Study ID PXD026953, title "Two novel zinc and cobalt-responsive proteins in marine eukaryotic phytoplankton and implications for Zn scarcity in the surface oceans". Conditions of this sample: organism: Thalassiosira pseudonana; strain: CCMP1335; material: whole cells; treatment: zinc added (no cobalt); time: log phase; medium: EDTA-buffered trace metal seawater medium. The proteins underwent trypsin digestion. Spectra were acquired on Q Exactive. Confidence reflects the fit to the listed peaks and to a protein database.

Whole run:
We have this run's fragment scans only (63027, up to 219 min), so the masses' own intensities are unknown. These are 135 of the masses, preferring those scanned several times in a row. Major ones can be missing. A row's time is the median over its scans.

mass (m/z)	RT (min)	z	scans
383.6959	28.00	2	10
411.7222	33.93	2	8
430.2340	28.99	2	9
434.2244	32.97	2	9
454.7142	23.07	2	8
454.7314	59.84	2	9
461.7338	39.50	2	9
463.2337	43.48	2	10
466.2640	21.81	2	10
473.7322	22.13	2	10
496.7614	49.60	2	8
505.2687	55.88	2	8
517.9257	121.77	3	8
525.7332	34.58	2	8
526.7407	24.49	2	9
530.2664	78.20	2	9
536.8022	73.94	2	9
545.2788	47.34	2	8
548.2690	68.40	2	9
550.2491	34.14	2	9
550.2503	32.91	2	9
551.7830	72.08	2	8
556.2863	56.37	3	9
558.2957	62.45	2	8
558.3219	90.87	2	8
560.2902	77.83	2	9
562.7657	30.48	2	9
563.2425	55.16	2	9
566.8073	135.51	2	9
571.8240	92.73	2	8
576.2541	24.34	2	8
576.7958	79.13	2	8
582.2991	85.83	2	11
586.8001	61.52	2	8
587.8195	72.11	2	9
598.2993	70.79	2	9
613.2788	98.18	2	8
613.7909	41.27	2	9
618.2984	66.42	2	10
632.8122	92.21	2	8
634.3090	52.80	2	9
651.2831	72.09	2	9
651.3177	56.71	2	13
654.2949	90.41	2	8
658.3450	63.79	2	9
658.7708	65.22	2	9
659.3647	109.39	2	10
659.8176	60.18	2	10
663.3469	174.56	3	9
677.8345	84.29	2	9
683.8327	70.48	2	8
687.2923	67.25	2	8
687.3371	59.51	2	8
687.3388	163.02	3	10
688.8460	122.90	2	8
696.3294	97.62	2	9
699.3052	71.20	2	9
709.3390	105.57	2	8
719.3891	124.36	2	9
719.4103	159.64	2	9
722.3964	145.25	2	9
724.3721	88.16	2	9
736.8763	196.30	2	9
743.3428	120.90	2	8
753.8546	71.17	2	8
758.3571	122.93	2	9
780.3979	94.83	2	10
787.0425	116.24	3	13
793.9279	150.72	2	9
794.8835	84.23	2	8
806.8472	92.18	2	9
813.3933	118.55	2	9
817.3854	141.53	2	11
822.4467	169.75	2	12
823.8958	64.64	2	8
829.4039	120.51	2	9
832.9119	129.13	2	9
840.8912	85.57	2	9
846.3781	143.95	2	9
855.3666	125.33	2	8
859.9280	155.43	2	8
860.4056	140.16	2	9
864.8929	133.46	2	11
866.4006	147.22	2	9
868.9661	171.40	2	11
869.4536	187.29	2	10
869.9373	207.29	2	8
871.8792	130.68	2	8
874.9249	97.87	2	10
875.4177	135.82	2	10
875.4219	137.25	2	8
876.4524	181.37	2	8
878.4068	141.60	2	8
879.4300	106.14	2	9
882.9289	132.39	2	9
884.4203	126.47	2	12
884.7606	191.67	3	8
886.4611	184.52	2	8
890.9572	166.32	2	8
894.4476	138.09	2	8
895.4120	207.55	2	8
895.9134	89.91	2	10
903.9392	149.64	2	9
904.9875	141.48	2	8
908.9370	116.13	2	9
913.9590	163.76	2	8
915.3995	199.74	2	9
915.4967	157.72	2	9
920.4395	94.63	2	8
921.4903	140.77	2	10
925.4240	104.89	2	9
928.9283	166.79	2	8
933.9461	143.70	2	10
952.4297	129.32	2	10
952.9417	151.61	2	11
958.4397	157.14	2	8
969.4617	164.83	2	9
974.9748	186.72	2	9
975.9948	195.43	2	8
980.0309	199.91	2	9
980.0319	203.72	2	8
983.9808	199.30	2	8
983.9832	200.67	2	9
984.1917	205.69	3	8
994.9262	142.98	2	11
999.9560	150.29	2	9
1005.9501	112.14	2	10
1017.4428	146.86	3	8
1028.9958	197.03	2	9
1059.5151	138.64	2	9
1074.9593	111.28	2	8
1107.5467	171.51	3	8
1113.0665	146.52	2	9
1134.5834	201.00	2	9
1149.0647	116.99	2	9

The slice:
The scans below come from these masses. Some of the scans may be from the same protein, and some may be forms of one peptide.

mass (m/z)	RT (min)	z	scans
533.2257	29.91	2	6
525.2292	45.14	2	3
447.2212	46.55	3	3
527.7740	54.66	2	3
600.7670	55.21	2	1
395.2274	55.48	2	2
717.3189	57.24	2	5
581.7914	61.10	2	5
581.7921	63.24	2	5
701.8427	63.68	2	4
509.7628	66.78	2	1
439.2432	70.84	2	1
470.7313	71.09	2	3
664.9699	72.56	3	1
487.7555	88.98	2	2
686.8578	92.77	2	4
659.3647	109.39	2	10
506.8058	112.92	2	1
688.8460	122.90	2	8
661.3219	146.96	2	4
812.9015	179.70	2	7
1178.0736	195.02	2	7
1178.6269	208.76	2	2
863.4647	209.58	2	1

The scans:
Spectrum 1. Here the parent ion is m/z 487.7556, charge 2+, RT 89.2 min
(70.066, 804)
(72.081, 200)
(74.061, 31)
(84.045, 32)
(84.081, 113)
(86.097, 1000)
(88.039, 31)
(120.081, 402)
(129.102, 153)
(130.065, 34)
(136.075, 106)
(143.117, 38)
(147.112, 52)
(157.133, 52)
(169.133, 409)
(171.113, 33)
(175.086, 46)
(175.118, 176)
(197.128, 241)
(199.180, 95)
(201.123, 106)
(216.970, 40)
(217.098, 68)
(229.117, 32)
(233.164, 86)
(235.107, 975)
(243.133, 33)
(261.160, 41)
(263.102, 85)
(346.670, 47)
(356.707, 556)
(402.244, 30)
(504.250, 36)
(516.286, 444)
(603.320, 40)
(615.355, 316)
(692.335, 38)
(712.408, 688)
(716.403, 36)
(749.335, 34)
Fragment annotation:
  175.12 y_1
  402.24 y_3
  516.29 y_4
  615.36 y_5
  712.41 y_6
  356.71 y_6²⁺
  263.10 b_2
  88.04 a_1
  235.11 a_2
  169.13 int. PV-CO
  197.13 int. PV
  70.07 imm(P)
  72.08 imm(V)
  86.10 imm(L/I)
  120.08 imm(F)
Top candidate: DFPVNNLR (prob. 0.99)

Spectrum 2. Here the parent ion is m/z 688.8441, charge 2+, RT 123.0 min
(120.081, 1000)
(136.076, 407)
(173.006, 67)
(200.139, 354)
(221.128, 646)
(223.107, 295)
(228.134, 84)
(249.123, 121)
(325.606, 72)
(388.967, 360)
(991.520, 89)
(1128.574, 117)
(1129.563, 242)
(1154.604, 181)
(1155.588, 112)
Fragment annotation:
  223.11 y_2
  1128.57 y_10
  249.12 b_2
  991.52 b_9
  1154.60 b_10
  221.13 a_2
  120.08 imm(F)
  136.08 imm(Y)
Top candidate: TFSTVRPTTYFG (prob. 0.90)

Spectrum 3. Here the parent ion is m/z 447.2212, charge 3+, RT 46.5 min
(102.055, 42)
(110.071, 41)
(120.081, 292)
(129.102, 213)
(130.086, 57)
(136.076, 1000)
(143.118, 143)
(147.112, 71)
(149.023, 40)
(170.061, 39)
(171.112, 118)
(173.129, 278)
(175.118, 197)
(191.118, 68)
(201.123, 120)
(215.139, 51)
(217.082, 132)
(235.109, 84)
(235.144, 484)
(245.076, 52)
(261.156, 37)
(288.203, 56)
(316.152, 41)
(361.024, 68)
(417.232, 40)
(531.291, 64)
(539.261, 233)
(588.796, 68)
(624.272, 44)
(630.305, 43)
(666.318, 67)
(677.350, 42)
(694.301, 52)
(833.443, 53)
Fragment annotation:
  175.12 y_1
  288.20 y_2
  531.29 y_4
  833.44 y_7
  417.23 y_7²⁺
  539.26 y_9²⁺
  588.80 y_10²⁺
  235.14 a_2
  217.08 int. ES
  245.08 int. DE
  102.06 imm(E)
  136.08 imm(Y)
Top candidate: YVDESSKNELR (prob. 0.99)

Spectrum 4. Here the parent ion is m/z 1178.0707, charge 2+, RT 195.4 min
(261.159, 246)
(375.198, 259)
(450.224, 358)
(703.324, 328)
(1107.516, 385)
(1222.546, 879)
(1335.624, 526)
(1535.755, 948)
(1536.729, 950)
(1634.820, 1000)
Fragment annotation:
  450.22 y_4
  1107.52 y_11
  1222.55 y_12
  1335.62 y_13
  1535.76 y_15
  1634.82 y_16
  261.16 b_2
  375.20 b_3
  703.32 b_6-H2O
Top candidate: LFNC[+57.0215]SVVSIIDGGDSDILSSKE (prob. 0.90)

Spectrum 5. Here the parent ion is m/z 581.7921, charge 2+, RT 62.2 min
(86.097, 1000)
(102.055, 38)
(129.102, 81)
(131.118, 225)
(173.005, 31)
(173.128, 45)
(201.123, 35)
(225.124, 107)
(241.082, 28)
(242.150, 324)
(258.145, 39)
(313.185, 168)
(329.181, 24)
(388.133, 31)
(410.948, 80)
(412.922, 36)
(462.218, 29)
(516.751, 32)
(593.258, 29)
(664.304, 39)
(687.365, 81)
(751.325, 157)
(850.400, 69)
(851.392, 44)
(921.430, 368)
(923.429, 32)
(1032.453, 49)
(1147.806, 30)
Fragment annotation:
  462.22 y_4
  593.26 y_5
  664.30 y_6
  751.33 y_7
  850.40 y_8
  921.43 y_9
  242.15 b_2
  313.19 b_3
  129.10 y_1-H2O
  258.15 y_2-H2O
  1032.45 y_10-NH3
  225.12 b_2-NH3
  329.18 int. AVSA
  86.10 imm(L/I)
  102.06 imm(E)
Top candidate: IQAVSAMGEEK (prob. 0.99)

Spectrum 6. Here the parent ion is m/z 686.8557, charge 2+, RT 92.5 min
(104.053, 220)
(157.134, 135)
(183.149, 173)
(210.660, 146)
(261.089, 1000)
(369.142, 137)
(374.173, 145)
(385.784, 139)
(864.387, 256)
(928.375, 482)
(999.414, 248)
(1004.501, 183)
Fragment annotation: -
Top candidate: no confident match

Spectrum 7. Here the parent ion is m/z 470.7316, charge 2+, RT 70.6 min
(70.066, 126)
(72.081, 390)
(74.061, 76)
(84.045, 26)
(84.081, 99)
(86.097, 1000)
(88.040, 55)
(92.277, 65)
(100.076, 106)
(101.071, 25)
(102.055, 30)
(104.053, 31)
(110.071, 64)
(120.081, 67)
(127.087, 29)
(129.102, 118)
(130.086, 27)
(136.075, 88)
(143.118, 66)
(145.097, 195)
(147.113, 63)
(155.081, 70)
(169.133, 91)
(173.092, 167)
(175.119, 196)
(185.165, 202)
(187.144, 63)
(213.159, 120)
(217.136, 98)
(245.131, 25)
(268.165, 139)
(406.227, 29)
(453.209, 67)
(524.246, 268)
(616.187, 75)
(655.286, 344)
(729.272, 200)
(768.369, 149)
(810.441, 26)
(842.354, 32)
Fragment annotation:
  175.12 y_1
  453.21 y_3
  524.25 y_4
  655.29 y_5
  768.37 y_6
  173.09 b_2
  155.08 b_2-H2O
  268.17 b_3-H2O
  145.10 a_2
  217.14 int. LM-CO
  245.13 int. LM
  74.06 imm(T)
  86.10 imm(L/I)
  88.04 imm(D)
  104.05 imm(M)
  136.08 imm(Y)
Top candidate: ATLMAYDR (prob. 0.99)

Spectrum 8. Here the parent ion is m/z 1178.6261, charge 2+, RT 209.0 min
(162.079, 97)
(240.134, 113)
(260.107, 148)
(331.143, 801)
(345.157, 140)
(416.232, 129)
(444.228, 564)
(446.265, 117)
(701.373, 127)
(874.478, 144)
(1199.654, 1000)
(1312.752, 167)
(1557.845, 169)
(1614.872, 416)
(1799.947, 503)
Fragment annotation:
  446.27 y_4
  874.48 y_8
  1199.65 y_11
  1312.75 y_12
  1557.85 y_15
  1614.87 y_16
  1799.95 y_18
  260.11 b_2
  331.14 b_3
  444.23 b_4
  416.23 a_4
Top candidate: VC[+57.0215]AILGQGGTSIPDIVETVEAVK (prob. 0.90)

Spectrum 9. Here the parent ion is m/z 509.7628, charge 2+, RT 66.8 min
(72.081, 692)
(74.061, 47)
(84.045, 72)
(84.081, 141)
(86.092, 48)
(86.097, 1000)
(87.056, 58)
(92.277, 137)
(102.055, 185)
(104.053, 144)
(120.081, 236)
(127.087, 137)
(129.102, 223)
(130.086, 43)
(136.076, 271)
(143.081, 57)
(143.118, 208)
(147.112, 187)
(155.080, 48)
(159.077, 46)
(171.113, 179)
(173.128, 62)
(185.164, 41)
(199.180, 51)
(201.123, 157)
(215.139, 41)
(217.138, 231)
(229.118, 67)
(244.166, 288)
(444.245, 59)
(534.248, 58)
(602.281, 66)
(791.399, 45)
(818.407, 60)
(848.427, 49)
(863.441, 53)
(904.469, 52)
Fragment annotation:
  147.11 y_1
  244.17 y_2
  602.28 y_5
  848.43 y_7
  171.11 b_2
  129.10 y_1-H2O
  130.09 y_1-NH3
  143.12 a_2
  72.08 imm(V)
  84.05 imm(E-H2O)
  84.08 imm(K-NH3)
  87.06 imm(N)
  102.06 imm(E)
  120.08 imm(F)
Top candidate: VAFVNEDPK (prob. 0.75) or none of these (prob. 0.25)

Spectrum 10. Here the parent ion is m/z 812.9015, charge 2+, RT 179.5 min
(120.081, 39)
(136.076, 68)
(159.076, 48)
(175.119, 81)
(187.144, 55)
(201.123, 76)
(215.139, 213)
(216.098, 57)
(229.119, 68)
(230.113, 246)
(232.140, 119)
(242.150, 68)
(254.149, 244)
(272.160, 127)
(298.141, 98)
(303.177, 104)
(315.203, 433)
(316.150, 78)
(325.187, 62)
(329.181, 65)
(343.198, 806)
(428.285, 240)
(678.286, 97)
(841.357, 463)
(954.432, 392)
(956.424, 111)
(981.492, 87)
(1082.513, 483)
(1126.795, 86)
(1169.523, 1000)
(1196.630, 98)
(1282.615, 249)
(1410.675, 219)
Fragment annotation:
  175.12 y_1
  232.14 y_2
  303.18 y_3
  678.29 y_6
  841.36 y_7
  954.43 y_8
  1082.51 y_9
  1169.52 y_10
  1282.62 y_11
  1410.68 y_13
  215.14 b_2
  272.16 b_3
  343.20 b_4
  254.15 b_3-H2O
  325.19 b_4-H2O
  187.14 a_2
  315.20 a_4
  159.08 int. TG
  201.12 int. IS
  216.10 int. SQ
  230.11 int. TGA
  242.15 int. QL
  329.18 int. ISQ
  136.08 imm(Y)
Top candidate: LTGAISQLYDEMAGR (prob. 0.99)

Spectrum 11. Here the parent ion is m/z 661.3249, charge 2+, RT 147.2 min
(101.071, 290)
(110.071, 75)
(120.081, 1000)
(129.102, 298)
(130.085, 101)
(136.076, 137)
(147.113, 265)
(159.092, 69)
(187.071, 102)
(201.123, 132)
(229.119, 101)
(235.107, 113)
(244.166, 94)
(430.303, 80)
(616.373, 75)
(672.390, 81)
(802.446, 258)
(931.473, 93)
Fragment annotation:
  147.11 y_1
  430.30 y_4
  616.37 y_6
  802.45 y_7
  129.10 y_1-H2O
  130.09 y_1-NH3
  235.11 a_2
  187.07 int. AD
  201.12 int. DL-CO
  229.12 int. DL
  101.07 imm(Q)
  120.08 imm(F)
  159.09 imm(W)
Top candidate: FDQEWADLGIK (prob. 0.99)

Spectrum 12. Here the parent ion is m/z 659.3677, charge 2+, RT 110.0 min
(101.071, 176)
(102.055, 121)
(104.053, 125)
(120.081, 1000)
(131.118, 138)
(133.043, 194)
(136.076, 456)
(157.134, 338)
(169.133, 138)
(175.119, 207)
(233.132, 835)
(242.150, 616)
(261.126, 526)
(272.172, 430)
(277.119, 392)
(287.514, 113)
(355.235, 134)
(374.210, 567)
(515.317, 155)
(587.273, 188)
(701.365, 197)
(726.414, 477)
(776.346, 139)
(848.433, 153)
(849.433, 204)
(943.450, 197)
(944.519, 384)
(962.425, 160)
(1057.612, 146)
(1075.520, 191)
Fragment annotation:
  515.32 y_5
  726.41 y_7
  944.52 y_9
  1057.61 y_10
  261.13 b_2
  374.21 b_3
  233.13 a_2
  104.05 imm(M)
  120.08 imm(F)
Top candidate: M[+15.9949]IIFAPNPTVAK (prob. 0.90)

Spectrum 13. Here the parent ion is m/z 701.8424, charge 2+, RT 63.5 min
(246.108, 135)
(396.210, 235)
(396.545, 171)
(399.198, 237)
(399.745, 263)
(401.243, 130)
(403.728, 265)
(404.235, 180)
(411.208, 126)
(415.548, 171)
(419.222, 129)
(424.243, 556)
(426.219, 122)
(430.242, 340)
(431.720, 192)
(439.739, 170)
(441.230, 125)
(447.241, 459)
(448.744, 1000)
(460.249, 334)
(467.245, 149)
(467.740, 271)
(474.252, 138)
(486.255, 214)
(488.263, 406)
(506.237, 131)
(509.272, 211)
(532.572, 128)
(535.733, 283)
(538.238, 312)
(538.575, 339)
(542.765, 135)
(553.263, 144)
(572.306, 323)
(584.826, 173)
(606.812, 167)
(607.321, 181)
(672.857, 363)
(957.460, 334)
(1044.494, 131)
Fragment annotation:
  430.24 y_4
  957.46 y_9
  1044.49 y_10
  246.11 b_3
Top candidate: TGSISPSVEDPSAR (prob. 0.90)

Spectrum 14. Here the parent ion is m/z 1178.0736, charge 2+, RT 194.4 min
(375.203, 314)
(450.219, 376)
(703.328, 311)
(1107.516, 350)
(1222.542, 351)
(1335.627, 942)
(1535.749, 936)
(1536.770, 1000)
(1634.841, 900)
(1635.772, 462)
The same precursor as scan 4. Shared peaks include scan 4's b_3, y_4, y_11, y_12, y_13 and y_15.
Fragment annotation:
  450.22 y_4
  1107.52 y_11
  1222.54 y_12
  1335.63 y_13
  1535.75 y_15
  375.20 b_3
  703.33 b_6-H2O
Top candidate: LFNC[+57.0215]SVVSIIDGGDSDILSSKE (prob. 0.90)

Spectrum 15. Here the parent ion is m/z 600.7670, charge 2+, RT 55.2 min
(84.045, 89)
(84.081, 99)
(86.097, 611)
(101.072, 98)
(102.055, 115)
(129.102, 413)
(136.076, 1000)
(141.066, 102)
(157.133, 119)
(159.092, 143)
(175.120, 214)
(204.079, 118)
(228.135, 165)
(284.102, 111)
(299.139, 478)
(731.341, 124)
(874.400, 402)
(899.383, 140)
Fragment annotation: -
Top candidate: not identified

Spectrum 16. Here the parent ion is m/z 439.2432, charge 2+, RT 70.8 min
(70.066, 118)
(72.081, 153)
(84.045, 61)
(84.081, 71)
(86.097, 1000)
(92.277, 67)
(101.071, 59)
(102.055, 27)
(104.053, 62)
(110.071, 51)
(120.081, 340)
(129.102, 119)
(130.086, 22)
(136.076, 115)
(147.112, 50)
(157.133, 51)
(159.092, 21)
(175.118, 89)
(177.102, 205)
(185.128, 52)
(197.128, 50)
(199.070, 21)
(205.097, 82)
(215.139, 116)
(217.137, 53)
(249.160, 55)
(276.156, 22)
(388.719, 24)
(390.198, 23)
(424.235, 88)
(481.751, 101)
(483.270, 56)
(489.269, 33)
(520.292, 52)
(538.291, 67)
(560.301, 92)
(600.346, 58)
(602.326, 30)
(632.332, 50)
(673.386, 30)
Fragment annotation:
  147.11 y_1
  276.16 y_2
  390.20 y_3
  489.27 y_4
  560.30 y_5
  673.39 y_6
  205.10 b_2
  602.33 b_6
  129.10 y_1-H2O
  130.09 y_1-NH3
  177.10 a_2
  157.13 int. IA-CO
  185.13 int. IA
  72.08 imm(V)
  84.05 imm(E-H2O)
  84.08 imm(K-NH3)
  86.10 imm(L/I)
  102.06 imm(E)
  120.08 imm(F)
Top candidate: GFIAVNEK (prob. 0.99)

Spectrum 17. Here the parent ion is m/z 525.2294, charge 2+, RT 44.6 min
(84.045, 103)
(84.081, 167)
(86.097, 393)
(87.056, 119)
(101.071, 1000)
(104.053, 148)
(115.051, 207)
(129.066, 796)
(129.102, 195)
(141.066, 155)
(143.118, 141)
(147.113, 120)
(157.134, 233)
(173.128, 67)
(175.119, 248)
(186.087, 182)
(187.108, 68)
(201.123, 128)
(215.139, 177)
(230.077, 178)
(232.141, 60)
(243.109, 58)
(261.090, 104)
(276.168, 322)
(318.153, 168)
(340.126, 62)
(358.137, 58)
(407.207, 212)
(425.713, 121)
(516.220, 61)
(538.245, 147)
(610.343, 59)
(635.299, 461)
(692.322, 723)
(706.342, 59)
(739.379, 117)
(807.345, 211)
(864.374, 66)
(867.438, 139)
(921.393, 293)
Fragment annotation:
  175.12 y_1
  276.17 y_2
  407.21 y_3
  538.25 y_4
  635.30 y_5
  318.15 y_5²⁺
  692.32 y_6
  807.35 y_7
  864.37 y_8
  921.39 y_9
  129.07 b_2
  186.09 b_3
  243.11 b_4
  358.14 b_5
  340.13 b_5-H2O
  101.07 a_2
  516.22 parent-H2O²⁺
  87.06 int. GG-CO
  115.05 int. GG
  230.08 int. GGD
  104.05 imm(M)
Top candidate: GAGGDGPMMTR (prob. 0.99)

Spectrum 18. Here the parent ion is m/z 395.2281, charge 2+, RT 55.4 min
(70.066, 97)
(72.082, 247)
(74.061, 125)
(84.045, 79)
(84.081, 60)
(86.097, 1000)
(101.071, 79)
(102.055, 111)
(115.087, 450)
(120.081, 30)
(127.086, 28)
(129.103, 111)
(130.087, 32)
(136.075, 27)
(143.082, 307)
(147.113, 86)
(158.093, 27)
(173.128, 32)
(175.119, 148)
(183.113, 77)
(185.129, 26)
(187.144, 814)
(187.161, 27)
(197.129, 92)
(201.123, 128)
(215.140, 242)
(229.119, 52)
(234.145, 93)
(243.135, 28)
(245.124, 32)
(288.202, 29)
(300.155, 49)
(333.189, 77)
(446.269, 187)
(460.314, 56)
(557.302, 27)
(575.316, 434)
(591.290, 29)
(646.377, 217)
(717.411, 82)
Fragment annotation: -
Top candidate: not identified

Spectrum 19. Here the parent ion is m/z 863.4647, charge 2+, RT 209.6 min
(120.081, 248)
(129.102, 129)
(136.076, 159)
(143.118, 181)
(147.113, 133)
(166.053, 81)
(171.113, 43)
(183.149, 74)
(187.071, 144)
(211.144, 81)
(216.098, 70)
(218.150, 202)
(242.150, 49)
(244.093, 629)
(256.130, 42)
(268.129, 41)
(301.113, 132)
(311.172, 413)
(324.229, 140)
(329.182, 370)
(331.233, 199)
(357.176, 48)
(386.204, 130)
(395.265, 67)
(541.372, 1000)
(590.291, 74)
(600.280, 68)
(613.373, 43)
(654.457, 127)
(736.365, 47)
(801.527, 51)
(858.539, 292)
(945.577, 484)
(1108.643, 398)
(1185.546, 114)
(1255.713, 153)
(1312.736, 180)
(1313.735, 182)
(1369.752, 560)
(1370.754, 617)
Fragment annotation:
  147.11 y_1
  218.15 y_2
  331.23 y_3
  541.37 y_5
  654.46 y_6
  801.53 y_7
  858.54 y_8
  945.58 y_9
  1108.64 y_10
  1255.71 y_11
  1312.74 y_12
  1369.75 y_13
  187.07 b_2
  244.09 b_3
  357.18 b_4
  1185.55 b_12
  129.10 y_1-H2O
  600.28 b_7-H2O
  216.10 a_3
  329.18 a_4
  143.12 int. GI-CO
  171.11 int. GI
  183.15 int. LP-CO
  211.14 int. LP
  324.23 int. LPI
  395.27 int. PILA
  120.08 imm(F)
  136.08 imm(Y)
  1313.74 y_12 isotope
  1370.75 y_13 isotope
Top candidate: ADGIGGFYSGFLPILAK (prob. 0.99)

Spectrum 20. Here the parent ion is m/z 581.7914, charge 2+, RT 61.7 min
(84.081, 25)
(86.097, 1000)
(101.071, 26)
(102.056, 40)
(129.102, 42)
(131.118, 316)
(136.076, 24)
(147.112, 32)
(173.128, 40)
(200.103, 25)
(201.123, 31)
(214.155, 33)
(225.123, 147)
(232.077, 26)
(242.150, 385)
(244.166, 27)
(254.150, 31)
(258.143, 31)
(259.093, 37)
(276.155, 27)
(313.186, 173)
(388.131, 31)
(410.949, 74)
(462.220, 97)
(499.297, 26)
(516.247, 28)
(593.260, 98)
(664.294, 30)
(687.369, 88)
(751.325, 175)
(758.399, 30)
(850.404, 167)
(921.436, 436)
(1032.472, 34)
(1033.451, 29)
The same precursor as scan 5. The peaks in common include scan 5's b_2, b_3, y_4, y_5, y_6, y_7, y_8 and y_9.
Fragment annotation:
  147.11 y_1
  276.16 y_2
  462.22 y_4
  593.26 y_5
  664.29 y_6
  751.33 y_7
  850.40 y_8
  921.44 y_9
  242.15 b_2
  313.19 b_3
  499.30 b_5
  758.40 b_8
  129.10 y_1-H2O
  258.14 y_2-H2O
  1032.47 y_10-NH3
  516.25 y_10-H2O²⁺
  225.12 b_2-NH3
  214.16 a_2
  200.10 int. QA
  259.09 int. EE
  84.08 imm(K-NH3)
  86.10 imm(L/I)
  101.07 imm(Q)
  102.06 imm(E)
Top candidate: IQAVSAMGEEK (prob. 0.99)

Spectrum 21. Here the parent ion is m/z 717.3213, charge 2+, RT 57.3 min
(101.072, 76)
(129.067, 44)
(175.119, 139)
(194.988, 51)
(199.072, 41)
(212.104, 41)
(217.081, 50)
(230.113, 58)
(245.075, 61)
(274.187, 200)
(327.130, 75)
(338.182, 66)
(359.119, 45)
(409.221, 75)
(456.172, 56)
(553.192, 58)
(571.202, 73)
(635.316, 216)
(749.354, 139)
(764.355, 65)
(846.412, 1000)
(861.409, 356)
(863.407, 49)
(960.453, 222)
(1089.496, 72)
Fragment annotation:
  175.12 y_1
  338.18 y_2
  409.22 y_3
  635.32 y_5
  749.35 y_6
  846.41 y_7
  960.45 y_8
  1089.50 y_9
  129.07 b_2
  230.11 b_3
  212.10 b_3-H2O
  327.13 b_4-H2O
  456.17 b_5-H2O
  571.20 b_6-NH3
  101.07 a_2
  199.07 int. TD-H2O
  217.08 int. TD
  245.08 int. DE
  359.12 int. DEN
Top candidate: AGTDENPNPEAYR (prob. 0.99)

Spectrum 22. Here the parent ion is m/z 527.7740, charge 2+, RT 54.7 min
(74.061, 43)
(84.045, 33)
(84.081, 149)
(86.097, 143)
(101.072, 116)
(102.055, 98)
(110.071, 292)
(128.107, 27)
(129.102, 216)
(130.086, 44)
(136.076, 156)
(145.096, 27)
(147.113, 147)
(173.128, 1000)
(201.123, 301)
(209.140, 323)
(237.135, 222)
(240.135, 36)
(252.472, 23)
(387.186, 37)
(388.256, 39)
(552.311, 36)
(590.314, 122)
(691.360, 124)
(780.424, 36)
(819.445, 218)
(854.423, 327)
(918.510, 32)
Fragment annotation:
  147.11 y_1
  388.26 y_4
  590.31 y_6
  691.36 y_7
  854.42 y_8
  201.12 b_2
  129.10 y_1-H2O
  130.09 y_1-NH3
  74.06 a_1
  173.13 a_2
  84.08 imm(K-NH3)
  86.10 imm(L/I)
  136.08 imm(Y)
Top candidate: TVYTSDGALK (prob. 0.99)

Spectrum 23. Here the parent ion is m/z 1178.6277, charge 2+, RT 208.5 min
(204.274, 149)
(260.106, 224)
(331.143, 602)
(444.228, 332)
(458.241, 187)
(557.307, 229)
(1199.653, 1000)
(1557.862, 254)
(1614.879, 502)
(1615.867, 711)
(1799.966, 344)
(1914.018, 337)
Same precursor as scan 8 and at about the same time. Shared peaks include that scan's b_2, b_3, b_4, y_11, y_15, y_16 and y_18.
Fragment annotation:
  1199.65 y_11
  1557.86 y_15
  1614.88 y_16
  1799.97 y_18
  260.11 b_2
  331.14 b_3
  444.23 b_4
  557.31 b_5
  458.24 int. C[+57.0215]AIL
Top candidate: VC[+57.0215]AILGQGGTSIPDIVETVEAVK (prob. 0.90)

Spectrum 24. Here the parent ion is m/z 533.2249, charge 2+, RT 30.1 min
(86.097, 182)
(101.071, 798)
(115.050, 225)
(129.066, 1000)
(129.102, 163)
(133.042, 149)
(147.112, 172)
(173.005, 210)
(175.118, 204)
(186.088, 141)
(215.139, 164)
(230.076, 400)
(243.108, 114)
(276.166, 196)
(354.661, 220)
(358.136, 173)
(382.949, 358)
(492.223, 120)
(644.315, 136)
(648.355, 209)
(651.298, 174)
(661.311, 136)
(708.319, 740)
Compared with scan 17, this peptide measures about 15.99 Da heavier. The peaks in common include that scan's b_2, b_3, b_4, b_5, y_1 and y_2. Moved by the same mass: scan 17's y_5 to 651.30, y_6 to 708.32.
Fragment annotation:
  175.12 y_1
  276.17 y_2
  651.30 y_5
  708.32 y_6
  354.66 y_6²⁺
  129.07 b_2
  186.09 b_3
  243.11 b_4
  358.14 b_5
  644.32 y_6-CH4SO
  101.07 a_2
  115.05 int. GG
  230.08 int. GGD
Top candidate: GAGGDGPM[+15.9949]MTR (prob. 0.55) or GAGGDGPMM[+15.9949]TR (prob. 0.45)

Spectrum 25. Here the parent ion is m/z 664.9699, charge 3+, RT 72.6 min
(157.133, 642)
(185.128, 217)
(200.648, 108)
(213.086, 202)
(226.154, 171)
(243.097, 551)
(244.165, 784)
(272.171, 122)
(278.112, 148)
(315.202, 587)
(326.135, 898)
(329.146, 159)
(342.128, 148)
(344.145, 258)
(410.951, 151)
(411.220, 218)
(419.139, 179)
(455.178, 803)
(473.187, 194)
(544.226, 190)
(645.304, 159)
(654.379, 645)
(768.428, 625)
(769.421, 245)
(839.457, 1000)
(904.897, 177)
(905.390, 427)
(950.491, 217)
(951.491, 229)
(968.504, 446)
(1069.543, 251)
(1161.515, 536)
Fragment annotation:
  272.17 y_2
  1161.52 y_9
  645.30 y_10²⁺
  904.90 y_15²⁺
  185.13 b_2
  157.13 a_2
Top candidate: AIEDSGMKPEEYQENPR (prob. 0.90)

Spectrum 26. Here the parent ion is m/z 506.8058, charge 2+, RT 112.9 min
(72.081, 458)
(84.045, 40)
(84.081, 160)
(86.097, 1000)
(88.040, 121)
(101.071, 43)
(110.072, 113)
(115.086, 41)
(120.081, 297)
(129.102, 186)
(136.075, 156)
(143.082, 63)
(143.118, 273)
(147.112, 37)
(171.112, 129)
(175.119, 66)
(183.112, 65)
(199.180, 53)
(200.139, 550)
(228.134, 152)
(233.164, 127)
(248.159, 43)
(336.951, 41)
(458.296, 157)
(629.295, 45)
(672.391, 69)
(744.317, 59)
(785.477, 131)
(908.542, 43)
Fragment annotation:
  147.11 y_1
  248.16 y_2
  458.30 y_4
  672.39 y_6
  785.48 y_7
  228.13 b_2
  129.10 y_1-H2O
  200.14 a_2
  72.08 imm(V)
  84.08 imm(K-NH3)
  86.10 imm(L/I)
  88.04 imm(D)
Top candidate: NLIDVPITK (prob. 0.98)

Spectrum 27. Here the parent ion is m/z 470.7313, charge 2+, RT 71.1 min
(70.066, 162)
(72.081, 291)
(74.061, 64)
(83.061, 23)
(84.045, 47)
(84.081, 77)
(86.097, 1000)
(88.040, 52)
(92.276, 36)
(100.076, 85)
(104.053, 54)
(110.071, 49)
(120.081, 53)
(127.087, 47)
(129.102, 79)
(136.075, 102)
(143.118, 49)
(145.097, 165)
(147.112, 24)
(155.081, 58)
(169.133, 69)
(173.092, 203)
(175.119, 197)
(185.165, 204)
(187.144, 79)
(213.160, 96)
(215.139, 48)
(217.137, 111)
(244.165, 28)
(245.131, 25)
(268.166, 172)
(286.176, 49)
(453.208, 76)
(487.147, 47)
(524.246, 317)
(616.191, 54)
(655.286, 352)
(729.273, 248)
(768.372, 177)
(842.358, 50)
Same precursor as scan 7. The peaks in common include that scan's b_2, y_1, y_3, y_4, y_5 and y_6.
Fragment annotation:
  175.12 y_1
  453.21 y_3
  524.25 y_4
  655.29 y_5
  768.37 y_6
  173.09 b_2
  286.18 b_3
  155.08 b_2-H2O
  268.17 b_3-H2O
  145.10 a_2
  187.14 int. TL-CO
  215.14 int. TL
  217.14 int. LM-CO
  245.13 int. LM
  74.06 imm(T)
  86.10 imm(L/I)
  88.04 imm(D)
  104.05 imm(M)
  136.08 imm(Y)
Top candidate: ATLMAYDR (prob. 0.99)

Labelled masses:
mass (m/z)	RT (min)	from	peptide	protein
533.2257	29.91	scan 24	GAGGDGPM[+15.9949]MTR (site uncertain)	PTP1
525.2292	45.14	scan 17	GAGGDGPMMTR	PTP1
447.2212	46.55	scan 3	YVDESSKNELR	RS16
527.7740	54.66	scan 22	TVYTSDGALK	DLDH2
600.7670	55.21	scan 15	not assigned	-
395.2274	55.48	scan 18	not assigned	-
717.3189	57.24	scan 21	AGTDENPNPEAYR	RL18a
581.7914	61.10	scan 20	IQAVSAMGEEK	PTP1
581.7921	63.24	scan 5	IQAVSAMGEEK	PTP1
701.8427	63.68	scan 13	TGSISPSVEDPSAR	MHMT1
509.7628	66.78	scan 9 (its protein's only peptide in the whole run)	VAFVNEDPK (uncertain)	PPIase cyclophilin-type domain-containing protein (B8BXF1), if the peptide is right (rests on one peptide)
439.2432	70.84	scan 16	GFIAVNEK	DLDH2
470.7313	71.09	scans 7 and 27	ATLMAYDR	RS16
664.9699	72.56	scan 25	AIEDSGMKPEEYQENPR	Nodulation protein E (B8CGL7)
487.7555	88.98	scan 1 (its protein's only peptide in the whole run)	DFPVNNLR	ASDH (rests on one peptide)
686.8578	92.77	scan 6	not assigned	-
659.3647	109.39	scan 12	M[+15.9949]IIFAPNPTVAK	RL18a
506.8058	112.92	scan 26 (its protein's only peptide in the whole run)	NLIDVPITK	rps5 (rests on one peptide)
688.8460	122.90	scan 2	TFSTVRPTTYFG	RL18a
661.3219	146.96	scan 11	FDQEWADLGIK	Nodulation protein E (B8CGL7)
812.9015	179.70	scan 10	LTGAISQLYDEMAGR	RL18a
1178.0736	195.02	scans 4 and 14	LFNC[+57.0215]SVVSIIDGGDSDILSSKE	Ribosomal protein eL8/eL30/eS12/Gadd45 domain-containing protein (B8C7B0)
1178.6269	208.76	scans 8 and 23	VC[+57.0215]AILGQGGTSIPDIVETVEAVK	Nodulation protein E (B8CGL7)
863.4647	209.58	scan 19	ADGIGGFYSGFLPILAK	PTP1

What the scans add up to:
- Scans 2, 10, 12 and 21: 4 peptides of 60S ribosomal protein L18a (RL18a, B8BZG7, Thalassiosira pseudonana). These scans cover residues 17-41, 102-116 and 172-183 of its 183 residues.
- Scans 3, 7 and 27: 2 peptides of RS16, ribosomal protein 16 40S small ribosomal subunit (RS16, B8BZD7, Thalassiosira pseudonana). These scans cover residues 96-114 of its 143 residues.
- Scans 5, 17, 19, 20 and 24: 3 peptides of Phosphate transport protein (PTP1, B8BVT0, Thalassiosira pseudonana). These scans cover residues 86-96, 150-166 and 234-244 of its 301 residues.
- Scans 8, 11, 23 and 25: 3 peptides of Nodulation protein E (THAPSDRAFT_12152, B8CGL7, Thalassiosira pseudonana). These scans cover residues 37-47 and 87-126 of its 419 residues.
- Scans 16 and 22: 2 peptides of Dihydrolipoyl dehydrogenase (DLDH2, B8LC90, Thalassiosira pseudonana). These scans cover residues 201-210 and 314-321 of its 498 residues.